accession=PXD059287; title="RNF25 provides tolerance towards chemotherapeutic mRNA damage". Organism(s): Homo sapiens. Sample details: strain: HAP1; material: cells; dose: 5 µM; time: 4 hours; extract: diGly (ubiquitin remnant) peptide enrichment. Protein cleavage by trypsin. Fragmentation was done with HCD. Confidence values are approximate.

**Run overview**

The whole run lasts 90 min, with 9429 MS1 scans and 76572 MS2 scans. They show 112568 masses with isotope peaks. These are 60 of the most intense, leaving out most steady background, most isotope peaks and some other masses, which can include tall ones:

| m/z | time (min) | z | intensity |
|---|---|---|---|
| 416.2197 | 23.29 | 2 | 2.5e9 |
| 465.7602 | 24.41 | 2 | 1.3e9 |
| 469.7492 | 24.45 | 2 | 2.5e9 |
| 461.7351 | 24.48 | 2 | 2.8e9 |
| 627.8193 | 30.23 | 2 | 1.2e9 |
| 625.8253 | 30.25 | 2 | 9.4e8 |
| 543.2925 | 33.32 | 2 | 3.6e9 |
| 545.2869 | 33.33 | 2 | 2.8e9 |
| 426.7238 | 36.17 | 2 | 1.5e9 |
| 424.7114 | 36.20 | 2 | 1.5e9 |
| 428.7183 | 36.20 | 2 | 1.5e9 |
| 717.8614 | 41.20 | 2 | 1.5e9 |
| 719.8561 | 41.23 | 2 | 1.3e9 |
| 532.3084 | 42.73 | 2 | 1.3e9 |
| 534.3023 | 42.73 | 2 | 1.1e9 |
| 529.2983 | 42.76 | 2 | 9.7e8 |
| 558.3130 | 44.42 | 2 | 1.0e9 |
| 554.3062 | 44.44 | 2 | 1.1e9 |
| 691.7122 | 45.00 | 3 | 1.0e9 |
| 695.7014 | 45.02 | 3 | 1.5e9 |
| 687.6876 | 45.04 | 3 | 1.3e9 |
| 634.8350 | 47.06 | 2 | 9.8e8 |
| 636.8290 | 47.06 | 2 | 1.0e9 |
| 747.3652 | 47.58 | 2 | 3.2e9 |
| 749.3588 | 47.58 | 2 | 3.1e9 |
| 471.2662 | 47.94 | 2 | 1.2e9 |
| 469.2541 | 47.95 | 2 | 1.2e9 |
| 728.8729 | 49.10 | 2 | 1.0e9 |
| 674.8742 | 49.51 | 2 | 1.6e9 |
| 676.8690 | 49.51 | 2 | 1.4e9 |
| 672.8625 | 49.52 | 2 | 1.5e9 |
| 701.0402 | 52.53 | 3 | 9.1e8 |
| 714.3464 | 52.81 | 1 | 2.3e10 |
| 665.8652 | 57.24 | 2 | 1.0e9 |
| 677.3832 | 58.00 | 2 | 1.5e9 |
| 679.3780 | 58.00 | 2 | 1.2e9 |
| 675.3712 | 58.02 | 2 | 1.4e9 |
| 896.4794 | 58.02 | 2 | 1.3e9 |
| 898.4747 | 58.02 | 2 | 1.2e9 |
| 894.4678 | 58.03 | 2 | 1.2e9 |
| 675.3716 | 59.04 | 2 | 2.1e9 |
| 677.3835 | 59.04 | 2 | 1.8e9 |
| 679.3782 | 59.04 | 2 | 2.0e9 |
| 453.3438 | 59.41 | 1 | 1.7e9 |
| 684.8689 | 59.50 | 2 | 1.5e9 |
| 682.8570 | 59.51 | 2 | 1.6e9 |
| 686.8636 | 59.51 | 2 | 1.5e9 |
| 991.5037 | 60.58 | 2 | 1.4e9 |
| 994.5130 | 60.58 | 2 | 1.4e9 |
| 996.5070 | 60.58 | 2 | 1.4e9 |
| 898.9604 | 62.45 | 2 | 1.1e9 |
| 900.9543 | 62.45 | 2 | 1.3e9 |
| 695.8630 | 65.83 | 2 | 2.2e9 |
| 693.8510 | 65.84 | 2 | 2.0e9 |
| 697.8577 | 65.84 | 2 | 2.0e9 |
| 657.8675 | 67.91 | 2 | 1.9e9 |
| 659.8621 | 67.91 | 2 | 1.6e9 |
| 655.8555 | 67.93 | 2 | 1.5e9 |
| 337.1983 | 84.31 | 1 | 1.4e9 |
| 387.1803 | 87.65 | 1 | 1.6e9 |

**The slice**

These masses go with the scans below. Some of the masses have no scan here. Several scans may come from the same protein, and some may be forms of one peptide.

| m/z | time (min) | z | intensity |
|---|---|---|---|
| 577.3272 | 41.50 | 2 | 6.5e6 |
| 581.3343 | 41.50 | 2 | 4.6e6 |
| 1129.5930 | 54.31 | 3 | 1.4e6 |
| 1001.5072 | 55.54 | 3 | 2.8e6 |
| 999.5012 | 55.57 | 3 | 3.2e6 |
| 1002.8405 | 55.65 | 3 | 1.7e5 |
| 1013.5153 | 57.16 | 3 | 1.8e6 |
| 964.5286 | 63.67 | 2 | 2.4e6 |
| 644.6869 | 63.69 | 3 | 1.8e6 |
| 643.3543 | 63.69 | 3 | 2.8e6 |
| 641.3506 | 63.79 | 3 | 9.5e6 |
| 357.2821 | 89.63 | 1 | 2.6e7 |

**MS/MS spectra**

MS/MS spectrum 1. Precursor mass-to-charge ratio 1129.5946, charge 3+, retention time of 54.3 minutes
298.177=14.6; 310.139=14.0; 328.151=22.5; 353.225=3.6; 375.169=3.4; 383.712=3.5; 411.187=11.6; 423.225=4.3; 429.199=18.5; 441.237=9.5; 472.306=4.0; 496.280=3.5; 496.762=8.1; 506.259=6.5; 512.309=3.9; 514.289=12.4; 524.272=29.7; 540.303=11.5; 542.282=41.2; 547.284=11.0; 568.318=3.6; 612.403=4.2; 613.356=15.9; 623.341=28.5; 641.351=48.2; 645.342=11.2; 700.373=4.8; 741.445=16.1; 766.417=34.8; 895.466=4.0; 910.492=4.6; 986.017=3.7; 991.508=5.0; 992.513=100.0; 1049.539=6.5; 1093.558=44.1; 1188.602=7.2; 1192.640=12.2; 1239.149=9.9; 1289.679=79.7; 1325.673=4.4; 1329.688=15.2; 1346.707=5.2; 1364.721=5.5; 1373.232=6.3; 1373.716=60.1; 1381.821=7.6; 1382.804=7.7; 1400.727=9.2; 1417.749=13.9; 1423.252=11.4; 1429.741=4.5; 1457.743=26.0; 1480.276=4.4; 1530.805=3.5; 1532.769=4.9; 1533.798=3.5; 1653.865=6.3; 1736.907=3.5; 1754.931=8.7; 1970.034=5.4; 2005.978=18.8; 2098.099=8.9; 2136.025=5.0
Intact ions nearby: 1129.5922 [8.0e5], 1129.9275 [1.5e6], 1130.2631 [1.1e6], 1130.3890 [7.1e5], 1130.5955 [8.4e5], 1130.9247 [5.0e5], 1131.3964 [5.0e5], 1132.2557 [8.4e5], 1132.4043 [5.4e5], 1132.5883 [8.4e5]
Matched peaks:
  353.225 y3 +ATR(+6)
  568.318 y5 +SQ
  766.417 y7 +PT
  383.712 y7^2+
  895.466 y8 +E
  992.513 y9 +P
  496.762 y9^2+
  1093.558 y10 +T
  547.284 y10^2+
  1192.640 y11 +V
  1289.679 y12 +P
  645.342 y12^2+
  1417.749 y13 +Q
  1532.769 y14 +D
  2005.978 y19
  1239.149 y23^2+
  1373.716 y26^2+ +PTA
  1423.252 y27^2+ +V
  328.151 b3 +TPE
  429.199 b4 +T
  542.282 b5 +L
  641.351 b6 +V
  910.492 b9 +PTA
  1970.034 b19
  2098.099 b20 +Q
  1049.539 b20^2+
  1400.727 y13-17
  700.373 y13-18^2+
  1364.721 y26-18^2+
  310.139 b3-18
  411.187 b4-18
  524.272 b5-18
  623.341 b6-18
  1736.907 b17-17
  514.289 a5
  613.356 a6
  298.177 internal VPT
  441.237 internal PETL
  472.306 internal PK(+4)LE
  540.303 internal PETLV
  612.403 internal PTAPK(+4)L
Hits: {"TPETLVPTAPK(+4)LEPSTSTDQPVTPEPTSQATR(+6)": "99%"}
Protein: Mediator of DNA damage checkpoint protein 1 (MDC1, Q14676)

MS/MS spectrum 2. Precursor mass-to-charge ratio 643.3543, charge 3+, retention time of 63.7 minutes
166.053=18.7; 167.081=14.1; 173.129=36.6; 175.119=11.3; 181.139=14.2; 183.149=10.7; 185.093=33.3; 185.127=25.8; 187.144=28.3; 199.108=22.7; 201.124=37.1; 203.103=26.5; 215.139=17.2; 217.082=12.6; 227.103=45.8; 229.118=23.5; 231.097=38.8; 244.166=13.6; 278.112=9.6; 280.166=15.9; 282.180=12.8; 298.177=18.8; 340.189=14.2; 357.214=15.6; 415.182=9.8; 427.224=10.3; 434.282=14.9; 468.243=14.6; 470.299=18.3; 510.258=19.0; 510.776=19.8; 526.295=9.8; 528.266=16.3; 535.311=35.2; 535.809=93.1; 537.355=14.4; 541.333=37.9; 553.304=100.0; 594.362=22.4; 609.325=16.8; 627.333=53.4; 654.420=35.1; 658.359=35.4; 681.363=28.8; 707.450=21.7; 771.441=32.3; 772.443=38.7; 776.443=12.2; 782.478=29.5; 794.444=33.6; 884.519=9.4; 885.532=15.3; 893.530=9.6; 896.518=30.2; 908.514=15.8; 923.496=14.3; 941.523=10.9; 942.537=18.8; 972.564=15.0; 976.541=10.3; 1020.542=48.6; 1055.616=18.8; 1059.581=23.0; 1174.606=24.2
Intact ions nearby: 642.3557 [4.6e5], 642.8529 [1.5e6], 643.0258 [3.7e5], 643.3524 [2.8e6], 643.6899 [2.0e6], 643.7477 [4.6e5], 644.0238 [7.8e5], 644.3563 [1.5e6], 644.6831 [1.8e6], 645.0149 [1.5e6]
Matched peaks:
  181.139 y1 +R(+6)
  553.304 y5
  681.363 y6 +Q
  794.444 y7 +L
  923.496 y8 +E
  1020.542 y9 +P
  510.776 y9^2+
  199.108 b2 +TP
  415.182 b4 +ES
  528.266 b5 +I
  627.333 b6 +V
  908.514 b9 +PIA
  776.443 y7-18
  510.258 b5-18
  609.325 b6-18
  282.180 internal PIA
  340.189 internal PEL
  468.243 internal PELQ
Hits: {"TPESIVPIAPELQPSTSR(+6)": "99%"}
Protein: Mediator of DNA damage checkpoint protein 1 (MDC1, Q14676)

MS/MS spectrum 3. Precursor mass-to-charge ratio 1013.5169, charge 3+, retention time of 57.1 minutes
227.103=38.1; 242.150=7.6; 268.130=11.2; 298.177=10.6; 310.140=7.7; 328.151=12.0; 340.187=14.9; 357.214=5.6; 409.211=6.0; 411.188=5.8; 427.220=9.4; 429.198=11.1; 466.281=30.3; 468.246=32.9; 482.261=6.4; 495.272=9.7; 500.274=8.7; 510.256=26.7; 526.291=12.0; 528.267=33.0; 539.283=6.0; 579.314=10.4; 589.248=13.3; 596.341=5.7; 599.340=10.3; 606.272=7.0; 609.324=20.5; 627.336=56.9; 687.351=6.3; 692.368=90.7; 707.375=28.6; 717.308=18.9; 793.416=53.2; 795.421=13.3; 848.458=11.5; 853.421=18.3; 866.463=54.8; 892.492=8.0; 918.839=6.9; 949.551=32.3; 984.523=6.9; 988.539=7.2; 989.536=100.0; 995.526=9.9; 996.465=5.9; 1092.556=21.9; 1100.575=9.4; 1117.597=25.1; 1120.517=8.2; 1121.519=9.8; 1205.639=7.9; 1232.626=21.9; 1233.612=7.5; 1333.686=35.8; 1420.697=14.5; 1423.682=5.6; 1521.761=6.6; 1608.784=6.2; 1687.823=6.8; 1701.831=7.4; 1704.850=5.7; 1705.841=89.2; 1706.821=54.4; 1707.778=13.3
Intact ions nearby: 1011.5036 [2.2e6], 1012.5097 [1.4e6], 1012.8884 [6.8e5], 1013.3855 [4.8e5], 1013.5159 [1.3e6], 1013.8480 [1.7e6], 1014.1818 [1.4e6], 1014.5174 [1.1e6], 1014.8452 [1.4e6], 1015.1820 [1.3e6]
Matched peaks:
  692.368 y6
  793.416 y7 +T
  892.492 y8 +V
  989.536 y9 +P
  495.272 y9^2+
  1117.597 y10 +Q
  1232.626 y11 +D
  1420.697 y13 +ST
  1521.761 y14 +T
  1608.784 y15 +S
  853.421 y16^2+ +P
  328.151 b3 +TPE
  429.198 b4 +T
  528.267 b5 +V
  627.336 b6 +V
  795.421 b8 +PA
  866.463 b9 +A
  1092.556 b11 +PE
  1205.639 b12 +L
  1100.575 y10-17
  310.140 b3-18
  411.188 b4-18
  510.256 b5-18
  609.324 b6-18
  848.458 b9-18
  500.274 a5
  599.340 a6
  227.103 internal PE
  242.150 internal LQ
  298.177 internal PVT
  340.187 internal PEL
  427.220 internal PETV
  468.246 internal PELQ
  526.291 internal PETVV
  579.314 internal PAAPEL
  589.248 internal PSTSTD
Hits: {"TPETVVPAAPELQPSTSTDQPVTPEPTSR(+6)": "99%"}
Protein: Mediator of DNA damage checkpoint protein 1 (MDC1, Q14676)

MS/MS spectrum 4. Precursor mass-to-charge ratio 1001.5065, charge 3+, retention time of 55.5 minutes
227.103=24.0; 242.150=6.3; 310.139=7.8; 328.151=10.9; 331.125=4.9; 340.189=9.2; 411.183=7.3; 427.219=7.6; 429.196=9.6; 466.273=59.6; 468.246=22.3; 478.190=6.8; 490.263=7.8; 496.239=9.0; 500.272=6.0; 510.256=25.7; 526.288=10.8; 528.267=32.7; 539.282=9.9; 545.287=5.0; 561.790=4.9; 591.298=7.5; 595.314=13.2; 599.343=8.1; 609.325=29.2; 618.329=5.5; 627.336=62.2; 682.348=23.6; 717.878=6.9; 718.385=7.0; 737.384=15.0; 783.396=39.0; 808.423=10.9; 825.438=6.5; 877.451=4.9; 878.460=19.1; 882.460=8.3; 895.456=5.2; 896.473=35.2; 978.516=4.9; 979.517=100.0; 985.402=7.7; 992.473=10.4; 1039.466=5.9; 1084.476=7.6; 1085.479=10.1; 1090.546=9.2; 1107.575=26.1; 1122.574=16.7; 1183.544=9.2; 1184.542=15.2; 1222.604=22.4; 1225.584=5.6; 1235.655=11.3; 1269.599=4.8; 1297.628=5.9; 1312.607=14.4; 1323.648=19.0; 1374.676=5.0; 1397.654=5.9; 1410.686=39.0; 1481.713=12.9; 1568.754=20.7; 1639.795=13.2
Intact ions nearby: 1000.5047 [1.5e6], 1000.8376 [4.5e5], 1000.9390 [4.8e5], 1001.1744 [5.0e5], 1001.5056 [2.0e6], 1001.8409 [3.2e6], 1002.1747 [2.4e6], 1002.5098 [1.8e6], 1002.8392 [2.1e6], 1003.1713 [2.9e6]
Matched peaks:
  466.273 y4
  595.314 y5 +E
  682.348 y6 +S
  783.396 y7 +T
  882.460 y8 +V
  979.517 y9 +P
  490.263 y9^2+
  1107.575 y10 +Q
  1222.604 y11 +D
  1323.648 y12 +T
  1410.686 y13 +S
  1481.713 y14 +A
  1568.754 y15 +S
  1639.795 y16 +A
  328.151 b3 +TPE
  429.196 b4 +T
  528.267 b5 +V
  627.336 b6 +V
  825.438 b8 +PT
  896.473 b9 +A
  1122.574 b11 +PE
  1235.655 b12 +L
  1090.546 y10-17
  545.287 y10-18^2+
  310.139 b3-18
  510.256 b5-18
  609.325 b6-18
  878.460 b9-18
  500.272 a5
  599.343 a6
  227.103 internal PE
  242.150 internal LQ
  340.189 internal PEL
  427.219 internal PETV
  468.246 internal PELQ
  496.239 internal PTAPE
  526.288 internal PETVV
  539.282 internal PELQA
Hits: {"TPETVVPTAPELQASASTDQPVTSEPTSR(+6)": "99%"}
Protein: Mediator of DNA damage checkpoint protein 1 (MDC1, Q14676)

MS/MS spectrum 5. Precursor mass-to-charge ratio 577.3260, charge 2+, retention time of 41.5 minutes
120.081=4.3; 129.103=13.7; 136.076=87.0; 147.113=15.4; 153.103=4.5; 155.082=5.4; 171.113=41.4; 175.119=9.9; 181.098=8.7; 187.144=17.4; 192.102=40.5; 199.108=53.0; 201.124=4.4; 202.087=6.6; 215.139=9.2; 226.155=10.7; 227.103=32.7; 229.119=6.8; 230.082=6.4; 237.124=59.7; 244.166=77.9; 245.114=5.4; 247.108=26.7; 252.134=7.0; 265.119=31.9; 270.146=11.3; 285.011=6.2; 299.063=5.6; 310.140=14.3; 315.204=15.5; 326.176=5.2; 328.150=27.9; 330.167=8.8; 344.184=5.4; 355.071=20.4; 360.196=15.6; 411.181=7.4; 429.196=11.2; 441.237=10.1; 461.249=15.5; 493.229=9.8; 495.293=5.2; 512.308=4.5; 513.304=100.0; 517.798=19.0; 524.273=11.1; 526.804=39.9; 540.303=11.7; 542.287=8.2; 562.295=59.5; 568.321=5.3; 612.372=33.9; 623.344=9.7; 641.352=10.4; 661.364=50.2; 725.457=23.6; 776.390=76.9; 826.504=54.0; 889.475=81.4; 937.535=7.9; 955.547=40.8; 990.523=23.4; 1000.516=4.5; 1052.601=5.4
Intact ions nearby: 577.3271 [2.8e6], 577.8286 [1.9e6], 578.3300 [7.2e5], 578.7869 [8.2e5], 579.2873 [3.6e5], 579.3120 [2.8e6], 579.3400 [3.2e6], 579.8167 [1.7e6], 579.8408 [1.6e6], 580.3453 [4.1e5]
Compared with scan 1, the neutral mass is about 2233.12 Da lighter. The peaks in common include that scan's b3, b4, b5 and b6.
Matched peaks:
  147.113 y1 +K
  244.166 y2 +P
  315.204 y3 +A
  513.304 y5 +PT
  612.372 y6 +V
  725.457 y7 +L
  826.504 y8 +T
  955.547 y9 +E
  1052.601 y10 +P
  526.804 y10^2+
  199.108 b2 +TP
  328.150 b3 +E
  429.196 b4 +T
  542.287 b5 +L
  641.352 b6 +V
  129.103 y1-18
  226.155 y2-18
  495.293 y5-18
  937.535 y9-18
  517.798 y10-18^2+
  181.098 b2-18
  310.140 b3-18
  524.273 b5-18
  623.344 b6-18
  171.113 a2
  568.321 precursor-18^2+
  187.144 internal TL-28
  215.139 internal TL
  227.103 internal PE
  252.134 internal PTA-18
  270.146 internal PTA
  344.184 internal ETL
  441.237 internal PETL
  540.303 internal PETLV
Hits: {"TPETLVPTAPK": "99%"}
Protein: Mediator of DNA damage checkpoint protein 1 (MDC1, Q14676)

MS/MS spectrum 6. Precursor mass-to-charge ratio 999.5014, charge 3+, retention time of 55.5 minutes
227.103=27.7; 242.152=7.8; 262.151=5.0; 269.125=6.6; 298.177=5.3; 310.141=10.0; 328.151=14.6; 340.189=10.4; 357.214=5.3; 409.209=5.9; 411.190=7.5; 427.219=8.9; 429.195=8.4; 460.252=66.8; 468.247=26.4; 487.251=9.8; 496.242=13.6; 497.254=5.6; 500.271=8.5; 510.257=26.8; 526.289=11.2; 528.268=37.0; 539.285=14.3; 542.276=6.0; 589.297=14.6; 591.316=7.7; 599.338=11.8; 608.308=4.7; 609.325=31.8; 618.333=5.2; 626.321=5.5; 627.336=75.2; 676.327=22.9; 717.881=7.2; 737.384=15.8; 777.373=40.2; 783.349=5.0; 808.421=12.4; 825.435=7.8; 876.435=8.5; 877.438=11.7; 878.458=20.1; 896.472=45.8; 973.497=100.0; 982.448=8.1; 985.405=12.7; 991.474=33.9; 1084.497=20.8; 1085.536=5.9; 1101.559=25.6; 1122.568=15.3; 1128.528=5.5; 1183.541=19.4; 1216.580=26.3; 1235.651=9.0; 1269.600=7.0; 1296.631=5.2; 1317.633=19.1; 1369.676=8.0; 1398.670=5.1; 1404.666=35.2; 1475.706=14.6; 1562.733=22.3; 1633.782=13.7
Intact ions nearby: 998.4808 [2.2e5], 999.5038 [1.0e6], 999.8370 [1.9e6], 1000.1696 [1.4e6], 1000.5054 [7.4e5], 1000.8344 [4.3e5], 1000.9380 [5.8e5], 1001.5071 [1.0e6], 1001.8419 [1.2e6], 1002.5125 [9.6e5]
Compared with scan 4, the neutral mass is about 6.02 Da lighter. Recurring here: that scan's b3, b4, b5, b6, b8, b9, b11 and b12. Moved by the same mass: that scan's y4 to 460.252, y5 to 589.297, y6 to 676.327, y7 to 777.373, y8 to 876.435.
Matched peaks:
  262.151 y2 +SR
  460.252 y4 +PT
  589.297 y5 +E
  676.327 y6 +S
  777.373 y7 +T
  876.435 y8 +V
  973.497 y9 +P
  487.251 y9^2+
  1101.559 y10 +Q
  1216.580 y11 +D
  1317.633 y12 +T
  1404.666 y13 +S
  1475.706 y14 +A
  1562.733 y15 +S
  1633.782 y16 +A
  328.151 b3 +TPE
  429.195 b4 +T
  528.268 b5 +V
  627.336 b6 +V
  825.435 b8 +PT
  896.472 b9 +A
  1122.568 b11 +PE
  1235.651 b12 +L
  542.276 y10-18^2+
  1128.528 y22-17^2+
  310.141 b3-18
  411.190 b4-18
  510.257 b5-18
  609.325 b6-18
  878.458 b9-18
  500.271 a5
  599.338 a6
  227.103 internal PE
  242.152 internal LQ
  298.177 internal VPT
  340.189 internal PEL
  427.219 internal PETV
  468.247 internal PELQ
  496.242 internal PTAPE
  526.289 internal PETVV
  539.285 internal PELQA
Hits: {"TPETVVPTAPELQASASTDQPVTSEPTSR": "99%"}
Protein: Mediator of DNA damage checkpoint protein 1 (MDC1, Q14676)

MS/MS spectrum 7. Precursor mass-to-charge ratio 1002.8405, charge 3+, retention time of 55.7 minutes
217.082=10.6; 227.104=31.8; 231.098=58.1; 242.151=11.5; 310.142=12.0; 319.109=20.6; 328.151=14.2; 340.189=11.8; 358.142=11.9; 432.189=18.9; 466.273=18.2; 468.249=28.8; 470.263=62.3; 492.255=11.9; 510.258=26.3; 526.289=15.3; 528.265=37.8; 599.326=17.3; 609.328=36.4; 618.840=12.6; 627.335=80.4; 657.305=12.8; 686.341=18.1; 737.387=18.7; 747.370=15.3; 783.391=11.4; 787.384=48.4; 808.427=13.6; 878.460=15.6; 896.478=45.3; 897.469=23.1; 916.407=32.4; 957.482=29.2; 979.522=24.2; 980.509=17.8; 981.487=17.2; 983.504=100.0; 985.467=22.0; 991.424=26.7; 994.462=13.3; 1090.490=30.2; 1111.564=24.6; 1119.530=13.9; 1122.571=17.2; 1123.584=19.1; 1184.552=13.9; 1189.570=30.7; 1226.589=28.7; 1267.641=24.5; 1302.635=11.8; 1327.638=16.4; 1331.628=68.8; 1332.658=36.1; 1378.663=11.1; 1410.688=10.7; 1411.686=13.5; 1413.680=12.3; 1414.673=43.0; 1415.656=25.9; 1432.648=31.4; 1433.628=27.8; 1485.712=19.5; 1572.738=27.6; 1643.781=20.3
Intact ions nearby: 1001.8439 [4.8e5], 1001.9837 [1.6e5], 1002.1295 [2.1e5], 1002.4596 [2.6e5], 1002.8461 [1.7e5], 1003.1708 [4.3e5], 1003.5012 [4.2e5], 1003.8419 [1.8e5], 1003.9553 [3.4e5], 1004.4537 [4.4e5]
Relative to scan 6, this peptide measures about 10.02 Da heavier. Shared peaks include that scan's b3, b5, b6, b9 and b11. Shifted by that mass, divided by the ion's charge: scan 6's y4 to 470.263, y6 to 686.341, y7 to 787.384, y9 to 983.504, y9^2+ to 492.255.
Matched peaks:
  470.263 y4
  686.341 y6 +SE
  787.384 y7 +T
  983.504 y9 +PV
  492.255 y9^2+
  1111.564 y10 +Q
  1226.589 y11 +D
  1327.638 y12 +T
  1414.673 y13 +S
  1485.712 y14 +A
  1572.738 y15 +S
  1643.781 y16 +A
  328.151 b3 +TPE
  528.265 b5 +TV
  627.335 b6 +V
  896.478 b9 +PTA
  1122.571 b11 +PE
  310.142 b3-18
  510.258 b5-18
  609.328 b6-18
  878.460 b9-18
  217.082 internal TD
  227.104 internal PE
  231.098 internal ET
  242.151 internal LQ
  340.189 internal PEL
  468.249 internal PELQ
  526.289 internal PETVV
  1123.584 b11 isotope
Hits: {"TPETVVPTAPELQASASTDQPVTSEPTSR(+10)": "90%"}
Protein: Mediator of DNA damage checkpoint protein 1 (MDC1, Q14676)

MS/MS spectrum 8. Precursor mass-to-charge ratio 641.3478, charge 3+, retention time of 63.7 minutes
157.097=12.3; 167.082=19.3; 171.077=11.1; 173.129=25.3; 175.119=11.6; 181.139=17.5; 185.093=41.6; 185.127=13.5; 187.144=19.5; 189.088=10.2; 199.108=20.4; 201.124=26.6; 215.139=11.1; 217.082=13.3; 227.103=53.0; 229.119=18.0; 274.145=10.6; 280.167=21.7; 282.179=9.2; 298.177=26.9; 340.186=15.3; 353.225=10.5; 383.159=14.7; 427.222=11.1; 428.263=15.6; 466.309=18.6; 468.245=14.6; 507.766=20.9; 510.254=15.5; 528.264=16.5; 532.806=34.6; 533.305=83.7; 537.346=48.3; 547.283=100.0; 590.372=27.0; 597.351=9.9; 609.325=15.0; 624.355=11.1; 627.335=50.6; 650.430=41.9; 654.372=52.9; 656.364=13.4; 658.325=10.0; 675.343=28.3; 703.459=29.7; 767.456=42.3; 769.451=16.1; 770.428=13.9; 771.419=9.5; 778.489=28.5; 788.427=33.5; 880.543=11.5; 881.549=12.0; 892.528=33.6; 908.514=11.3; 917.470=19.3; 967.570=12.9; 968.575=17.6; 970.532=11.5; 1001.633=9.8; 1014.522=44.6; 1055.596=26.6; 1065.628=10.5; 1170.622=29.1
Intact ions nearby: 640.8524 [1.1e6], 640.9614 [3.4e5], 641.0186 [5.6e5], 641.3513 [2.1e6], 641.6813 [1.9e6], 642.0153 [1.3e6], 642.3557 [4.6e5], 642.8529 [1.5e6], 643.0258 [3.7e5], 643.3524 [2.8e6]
Compared with scan 2, this peptide measures about 6.02 Da lighter. The peaks in common include that scan's b2, b5, b6 and b9. Shifted by that mass: scan 2's y1 to 175.119, y5 to 547.283, y6 to 675.343, y7 to 788.427, y8 to 917.470.
Matched peaks:
  175.119 y1 +R
  547.283 y5
  274.145 y5^2+
  675.343 y6 +Q
  788.427 y7 +L
  917.470 y8 +E
  1014.522 y9 +P
  507.766 y9^2+
  199.108 b2 +TP
  528.264 b5 +ESI
  627.335 b6 +V
  908.514 b9 +PIA
  510.254 b5-18
  609.325 b6-18
  282.179 internal PIA
  340.186 internal PEL
  427.222 internal PESI
  468.245 internal PELQ
Hits: {"TPESIVPIAPELQPSTSR": "99%"}
Protein: Mediator of DNA damage checkpoint protein 1 (MDC1, Q14676)

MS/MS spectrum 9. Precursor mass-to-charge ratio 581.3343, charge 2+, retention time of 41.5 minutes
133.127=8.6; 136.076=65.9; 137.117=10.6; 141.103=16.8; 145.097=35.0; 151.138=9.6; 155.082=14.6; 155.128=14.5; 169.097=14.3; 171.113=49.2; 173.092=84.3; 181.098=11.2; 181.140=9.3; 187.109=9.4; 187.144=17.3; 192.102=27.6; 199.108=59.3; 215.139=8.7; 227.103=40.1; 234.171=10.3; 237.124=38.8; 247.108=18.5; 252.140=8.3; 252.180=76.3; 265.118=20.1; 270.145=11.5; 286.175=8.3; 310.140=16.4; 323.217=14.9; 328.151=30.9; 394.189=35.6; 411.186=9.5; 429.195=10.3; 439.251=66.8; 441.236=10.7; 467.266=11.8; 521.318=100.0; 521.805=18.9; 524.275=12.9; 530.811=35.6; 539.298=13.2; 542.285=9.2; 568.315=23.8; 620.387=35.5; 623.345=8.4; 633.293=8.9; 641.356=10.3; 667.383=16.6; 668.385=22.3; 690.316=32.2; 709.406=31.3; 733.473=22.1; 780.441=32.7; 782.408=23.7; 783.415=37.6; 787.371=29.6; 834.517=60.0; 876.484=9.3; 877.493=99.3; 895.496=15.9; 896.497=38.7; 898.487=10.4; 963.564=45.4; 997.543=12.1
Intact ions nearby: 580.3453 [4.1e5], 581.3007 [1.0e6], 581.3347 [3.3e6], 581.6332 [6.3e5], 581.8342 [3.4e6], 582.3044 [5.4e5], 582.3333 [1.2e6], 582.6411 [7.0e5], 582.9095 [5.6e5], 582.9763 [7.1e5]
Relative to scan 5, this peptide measures about 8.02 Da heavier. Shared peaks include scan 5's b2, b3, b4, b5 and b6. Moved by the same mass: scan 5's y1 to 155.128, y2 to 252.180, y3 to 323.217, y5 to 521.318, y6 to 620.387.
Matched peaks:
  155.128 y1 +K(+8)
  252.180 y2 +P
  323.217 y3 +A
  521.318 y5 +PT
  620.387 y6 +V
  733.473 y7 +L
  834.517 y8 +T
  963.564 y9 +E
  530.811 y10^2+ +P
  199.108 b2 +TP
  328.151 b3 +E
  429.195 b4 +T
  542.285 b5 +L
  641.356 b6 +V
  137.117 y1-18
  234.171 y2-18
  521.805 y10-18^2+
  181.098 b2-18
  310.140 b3-18
  411.186 b4-18
  524.275 b5-18
  623.345 b6-18
  171.113 a2
  270.145 internal PTA
  441.236 internal PETL
Hits: {"TPETLVPTAPK(+8)": "99%"}
Protein: Mediator of DNA damage checkpoint protein 1 (MDC1, Q14676)

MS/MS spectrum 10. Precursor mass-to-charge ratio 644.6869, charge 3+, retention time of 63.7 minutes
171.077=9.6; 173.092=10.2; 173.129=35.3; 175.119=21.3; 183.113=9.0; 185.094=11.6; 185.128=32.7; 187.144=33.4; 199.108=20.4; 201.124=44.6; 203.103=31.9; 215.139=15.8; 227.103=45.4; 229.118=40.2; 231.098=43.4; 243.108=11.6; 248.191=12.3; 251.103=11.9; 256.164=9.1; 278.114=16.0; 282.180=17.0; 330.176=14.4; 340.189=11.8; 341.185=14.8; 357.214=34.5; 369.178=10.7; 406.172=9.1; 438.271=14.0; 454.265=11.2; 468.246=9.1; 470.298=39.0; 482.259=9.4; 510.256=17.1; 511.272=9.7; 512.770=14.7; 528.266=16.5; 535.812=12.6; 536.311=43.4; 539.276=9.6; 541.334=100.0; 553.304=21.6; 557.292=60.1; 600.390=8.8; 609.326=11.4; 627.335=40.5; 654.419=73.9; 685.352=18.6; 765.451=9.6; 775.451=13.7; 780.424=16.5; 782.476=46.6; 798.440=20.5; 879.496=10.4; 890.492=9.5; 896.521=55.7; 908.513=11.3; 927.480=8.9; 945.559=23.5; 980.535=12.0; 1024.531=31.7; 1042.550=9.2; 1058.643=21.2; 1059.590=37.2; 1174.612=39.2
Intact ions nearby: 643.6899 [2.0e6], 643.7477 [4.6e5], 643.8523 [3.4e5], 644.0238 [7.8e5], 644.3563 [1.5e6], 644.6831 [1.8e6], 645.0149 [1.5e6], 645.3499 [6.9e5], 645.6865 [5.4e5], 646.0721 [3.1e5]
Against scan 8, this peptide measures about 10.02 Da heavier. Recurring here: that scan's b2, b5, b6 and b9. Shifted by that mass: scan 8's y5 to 557.292, y6 to 685.352, y7 to 798.440, y8 to 927.480, y9 to 1024.531.
Matched peaks:
  185.128 y1 +R(+10)
  557.292 y5
  685.352 y6 +Q
  798.440 y7 +L
  927.480 y8 +E
  1024.531 y9 +P
  512.770 y9^2+
  199.108 b2 +TP
  528.266 b5 +ESI
  627.335 b6 +V
  908.513 b9 +PIA
  539.276 y5-18
  780.424 y7-18
  510.256 b5-18
  609.326 b6-18
  890.492 b9-18
  282.180 internal PIA
  340.189 internal PEL
  468.246 internal PELQ
Hits: {"TPESIVPIAPELQPSTSR(+10)": "99%"}
Protein: Mediator of DNA damage checkpoint protein 1 (MDC1, Q14676)

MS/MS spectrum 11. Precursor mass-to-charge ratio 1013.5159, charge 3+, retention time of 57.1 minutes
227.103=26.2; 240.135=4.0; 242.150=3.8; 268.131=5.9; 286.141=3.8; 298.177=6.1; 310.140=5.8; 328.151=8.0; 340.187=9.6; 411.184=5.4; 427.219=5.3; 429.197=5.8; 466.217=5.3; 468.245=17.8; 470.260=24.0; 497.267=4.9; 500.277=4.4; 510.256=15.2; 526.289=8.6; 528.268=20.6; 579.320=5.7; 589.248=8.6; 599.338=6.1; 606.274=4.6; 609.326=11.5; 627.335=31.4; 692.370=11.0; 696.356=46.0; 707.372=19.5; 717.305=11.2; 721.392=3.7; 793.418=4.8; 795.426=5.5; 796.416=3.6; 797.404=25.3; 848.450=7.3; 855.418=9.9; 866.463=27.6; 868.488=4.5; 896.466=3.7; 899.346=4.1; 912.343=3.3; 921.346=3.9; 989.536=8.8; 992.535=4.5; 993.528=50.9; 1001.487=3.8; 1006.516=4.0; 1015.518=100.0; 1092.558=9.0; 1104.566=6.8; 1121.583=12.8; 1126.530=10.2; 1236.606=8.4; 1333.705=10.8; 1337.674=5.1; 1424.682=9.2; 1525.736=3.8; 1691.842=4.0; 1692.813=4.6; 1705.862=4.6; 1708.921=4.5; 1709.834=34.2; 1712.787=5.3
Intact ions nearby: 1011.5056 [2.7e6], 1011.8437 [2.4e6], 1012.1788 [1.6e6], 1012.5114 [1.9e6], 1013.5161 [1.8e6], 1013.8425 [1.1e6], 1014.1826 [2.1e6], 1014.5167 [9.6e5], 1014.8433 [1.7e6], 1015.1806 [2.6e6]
Same precursor as scan 3 and at about the same time. Recurring here: that scan's b5, b6, b8, b9, b11, y6, y7 and y9.
Matched peaks:
  692.370 y6
  793.418 y7 +T
  989.536 y9 +PV
  328.151 b3 +TPE
  429.197 b4 +T
  528.268 b5 +V
  627.335 b6 +V
  795.426 b8 +PA
  866.463 b9 +A
  1092.558 b11 +PE
  1333.705 b13 +LQ
  1705.862 b17
  310.140 b3-18
  411.184 b4-18
  510.256 b5-18
  609.326 b6-18
  848.450 b9-18
  599.338 a6
  240.135 internal PAA
  268.131 internal PST-18
  286.141 internal PST
  298.177 internal PVT
  340.187 internal PEL
  427.219 internal PETV
  468.245 internal PELQ
  526.289 internal PETVV
  589.248 internal PSTSTD
Hits: {"TPETVVPAAPELQPSTSTDQPVTPEPTSR(+6)": "90%"}
Protein: Mediator of DNA damage checkpoint protein 1 (MDC1, Q14676)

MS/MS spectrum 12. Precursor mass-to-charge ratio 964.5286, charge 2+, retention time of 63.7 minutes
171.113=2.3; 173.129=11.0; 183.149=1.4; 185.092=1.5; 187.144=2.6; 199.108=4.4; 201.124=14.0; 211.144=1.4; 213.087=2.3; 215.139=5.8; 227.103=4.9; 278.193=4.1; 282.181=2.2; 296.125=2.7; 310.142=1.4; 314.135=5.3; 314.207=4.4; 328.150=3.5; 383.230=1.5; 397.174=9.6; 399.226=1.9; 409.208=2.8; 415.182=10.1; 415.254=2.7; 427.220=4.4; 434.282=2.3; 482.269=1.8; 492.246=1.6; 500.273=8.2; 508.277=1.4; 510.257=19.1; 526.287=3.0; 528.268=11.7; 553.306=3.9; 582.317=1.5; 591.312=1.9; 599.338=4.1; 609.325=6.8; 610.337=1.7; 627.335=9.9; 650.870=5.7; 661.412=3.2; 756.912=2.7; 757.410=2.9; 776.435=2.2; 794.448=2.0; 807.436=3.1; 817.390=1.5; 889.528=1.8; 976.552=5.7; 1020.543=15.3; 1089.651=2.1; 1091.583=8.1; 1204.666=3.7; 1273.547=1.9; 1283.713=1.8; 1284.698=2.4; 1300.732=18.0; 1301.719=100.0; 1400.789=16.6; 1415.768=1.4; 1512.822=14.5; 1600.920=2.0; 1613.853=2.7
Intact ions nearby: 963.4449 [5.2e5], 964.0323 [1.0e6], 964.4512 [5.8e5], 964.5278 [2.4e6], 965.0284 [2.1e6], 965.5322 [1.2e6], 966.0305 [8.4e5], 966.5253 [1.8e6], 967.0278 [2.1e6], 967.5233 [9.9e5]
The same neutral mass as scan 2, in a different charge state and at about the same time. The peaks in common include scan 2's b2, b4, b5, b6, y5, y7 and y9.
Matched peaks:
  553.306 y5
  794.448 y7 +LQ
  1020.543 y9 +PE
  1091.583 y10 +A
  1204.666 y11 +I
  1301.719 y12 +P
  1400.789 y13 +V
  199.108 b2 +TP
  328.150 b3 +E
  415.182 b4 +S
  528.268 b5 +I
  627.335 b6 +V
  776.435 y7-18
  1283.713 y12-18
  1284.698 y12-17
  310.142 b3-18
  397.174 b4-18
  510.257 b5-18
  609.325 b6-18
  171.113 a2
  500.273 a5
  599.338 a6
  173.129 internal SI-28
  183.149 internal PI-28
  185.092 internal PS
  201.124 internal SI
  211.144 internal PI
  227.103 internal PE
  282.181 internal PIA
  296.125 internal PES-18
  314.135 internal PES
  427.220 internal PESI
  508.277 internal PIAPE
  526.287 internal PESIV
Hits: {"TPESIVPIAPELQPSTSR(+6)": "99%"}
Protein: Mediator of DNA damage checkpoint protein 1 (MDC1, Q14676)

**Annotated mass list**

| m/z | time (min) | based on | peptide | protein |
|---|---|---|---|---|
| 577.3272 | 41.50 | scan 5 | TPETLVPTAPK | MDC1 |
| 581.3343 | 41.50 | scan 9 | TPETLVPTAPK(+8) | MDC1 |
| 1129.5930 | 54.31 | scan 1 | TPETLVPTAPK(+4)LEPSTSTDQPVTPEPTSQATR(+6) | MDC1 |
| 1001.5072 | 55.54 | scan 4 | TPETVVPTAPELQASASTDQPVTSEPTSR(+6) | MDC1 |
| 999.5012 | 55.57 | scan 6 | TPETVVPTAPELQASASTDQPVTSEPTSR | MDC1 |
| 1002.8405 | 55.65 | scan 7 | TPETVVPTAPELQASASTDQPVTSEPTSR(+10) | MDC1 |
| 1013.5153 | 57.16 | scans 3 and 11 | TPETVVPAAPELQPSTSTDQPVTPEPTSR(+6) | MDC1 |
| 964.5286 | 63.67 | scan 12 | TPESIVPIAPELQPSTSR(+6) | MDC1 |
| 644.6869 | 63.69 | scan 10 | TPESIVPIAPELQPSTSR(+10) | MDC1 |
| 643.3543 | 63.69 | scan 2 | TPESIVPIAPELQPSTSR(+6) | MDC1 |
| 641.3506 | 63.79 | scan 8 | TPESIVPIAPELQPSTSR | MDC1 |
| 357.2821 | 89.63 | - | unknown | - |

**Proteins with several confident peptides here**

- Scans 1, 2, 3, 4, 5, 6, 7, 8, 9, 10, 11 and 12: 5 peptides of Mediator of DNA damage checkpoint protein 1 (MDC1, Q14676). These scans cover residues 1403-1434, 1485-1513, 1526-1554 and 1567-1584 of its 2089 residues.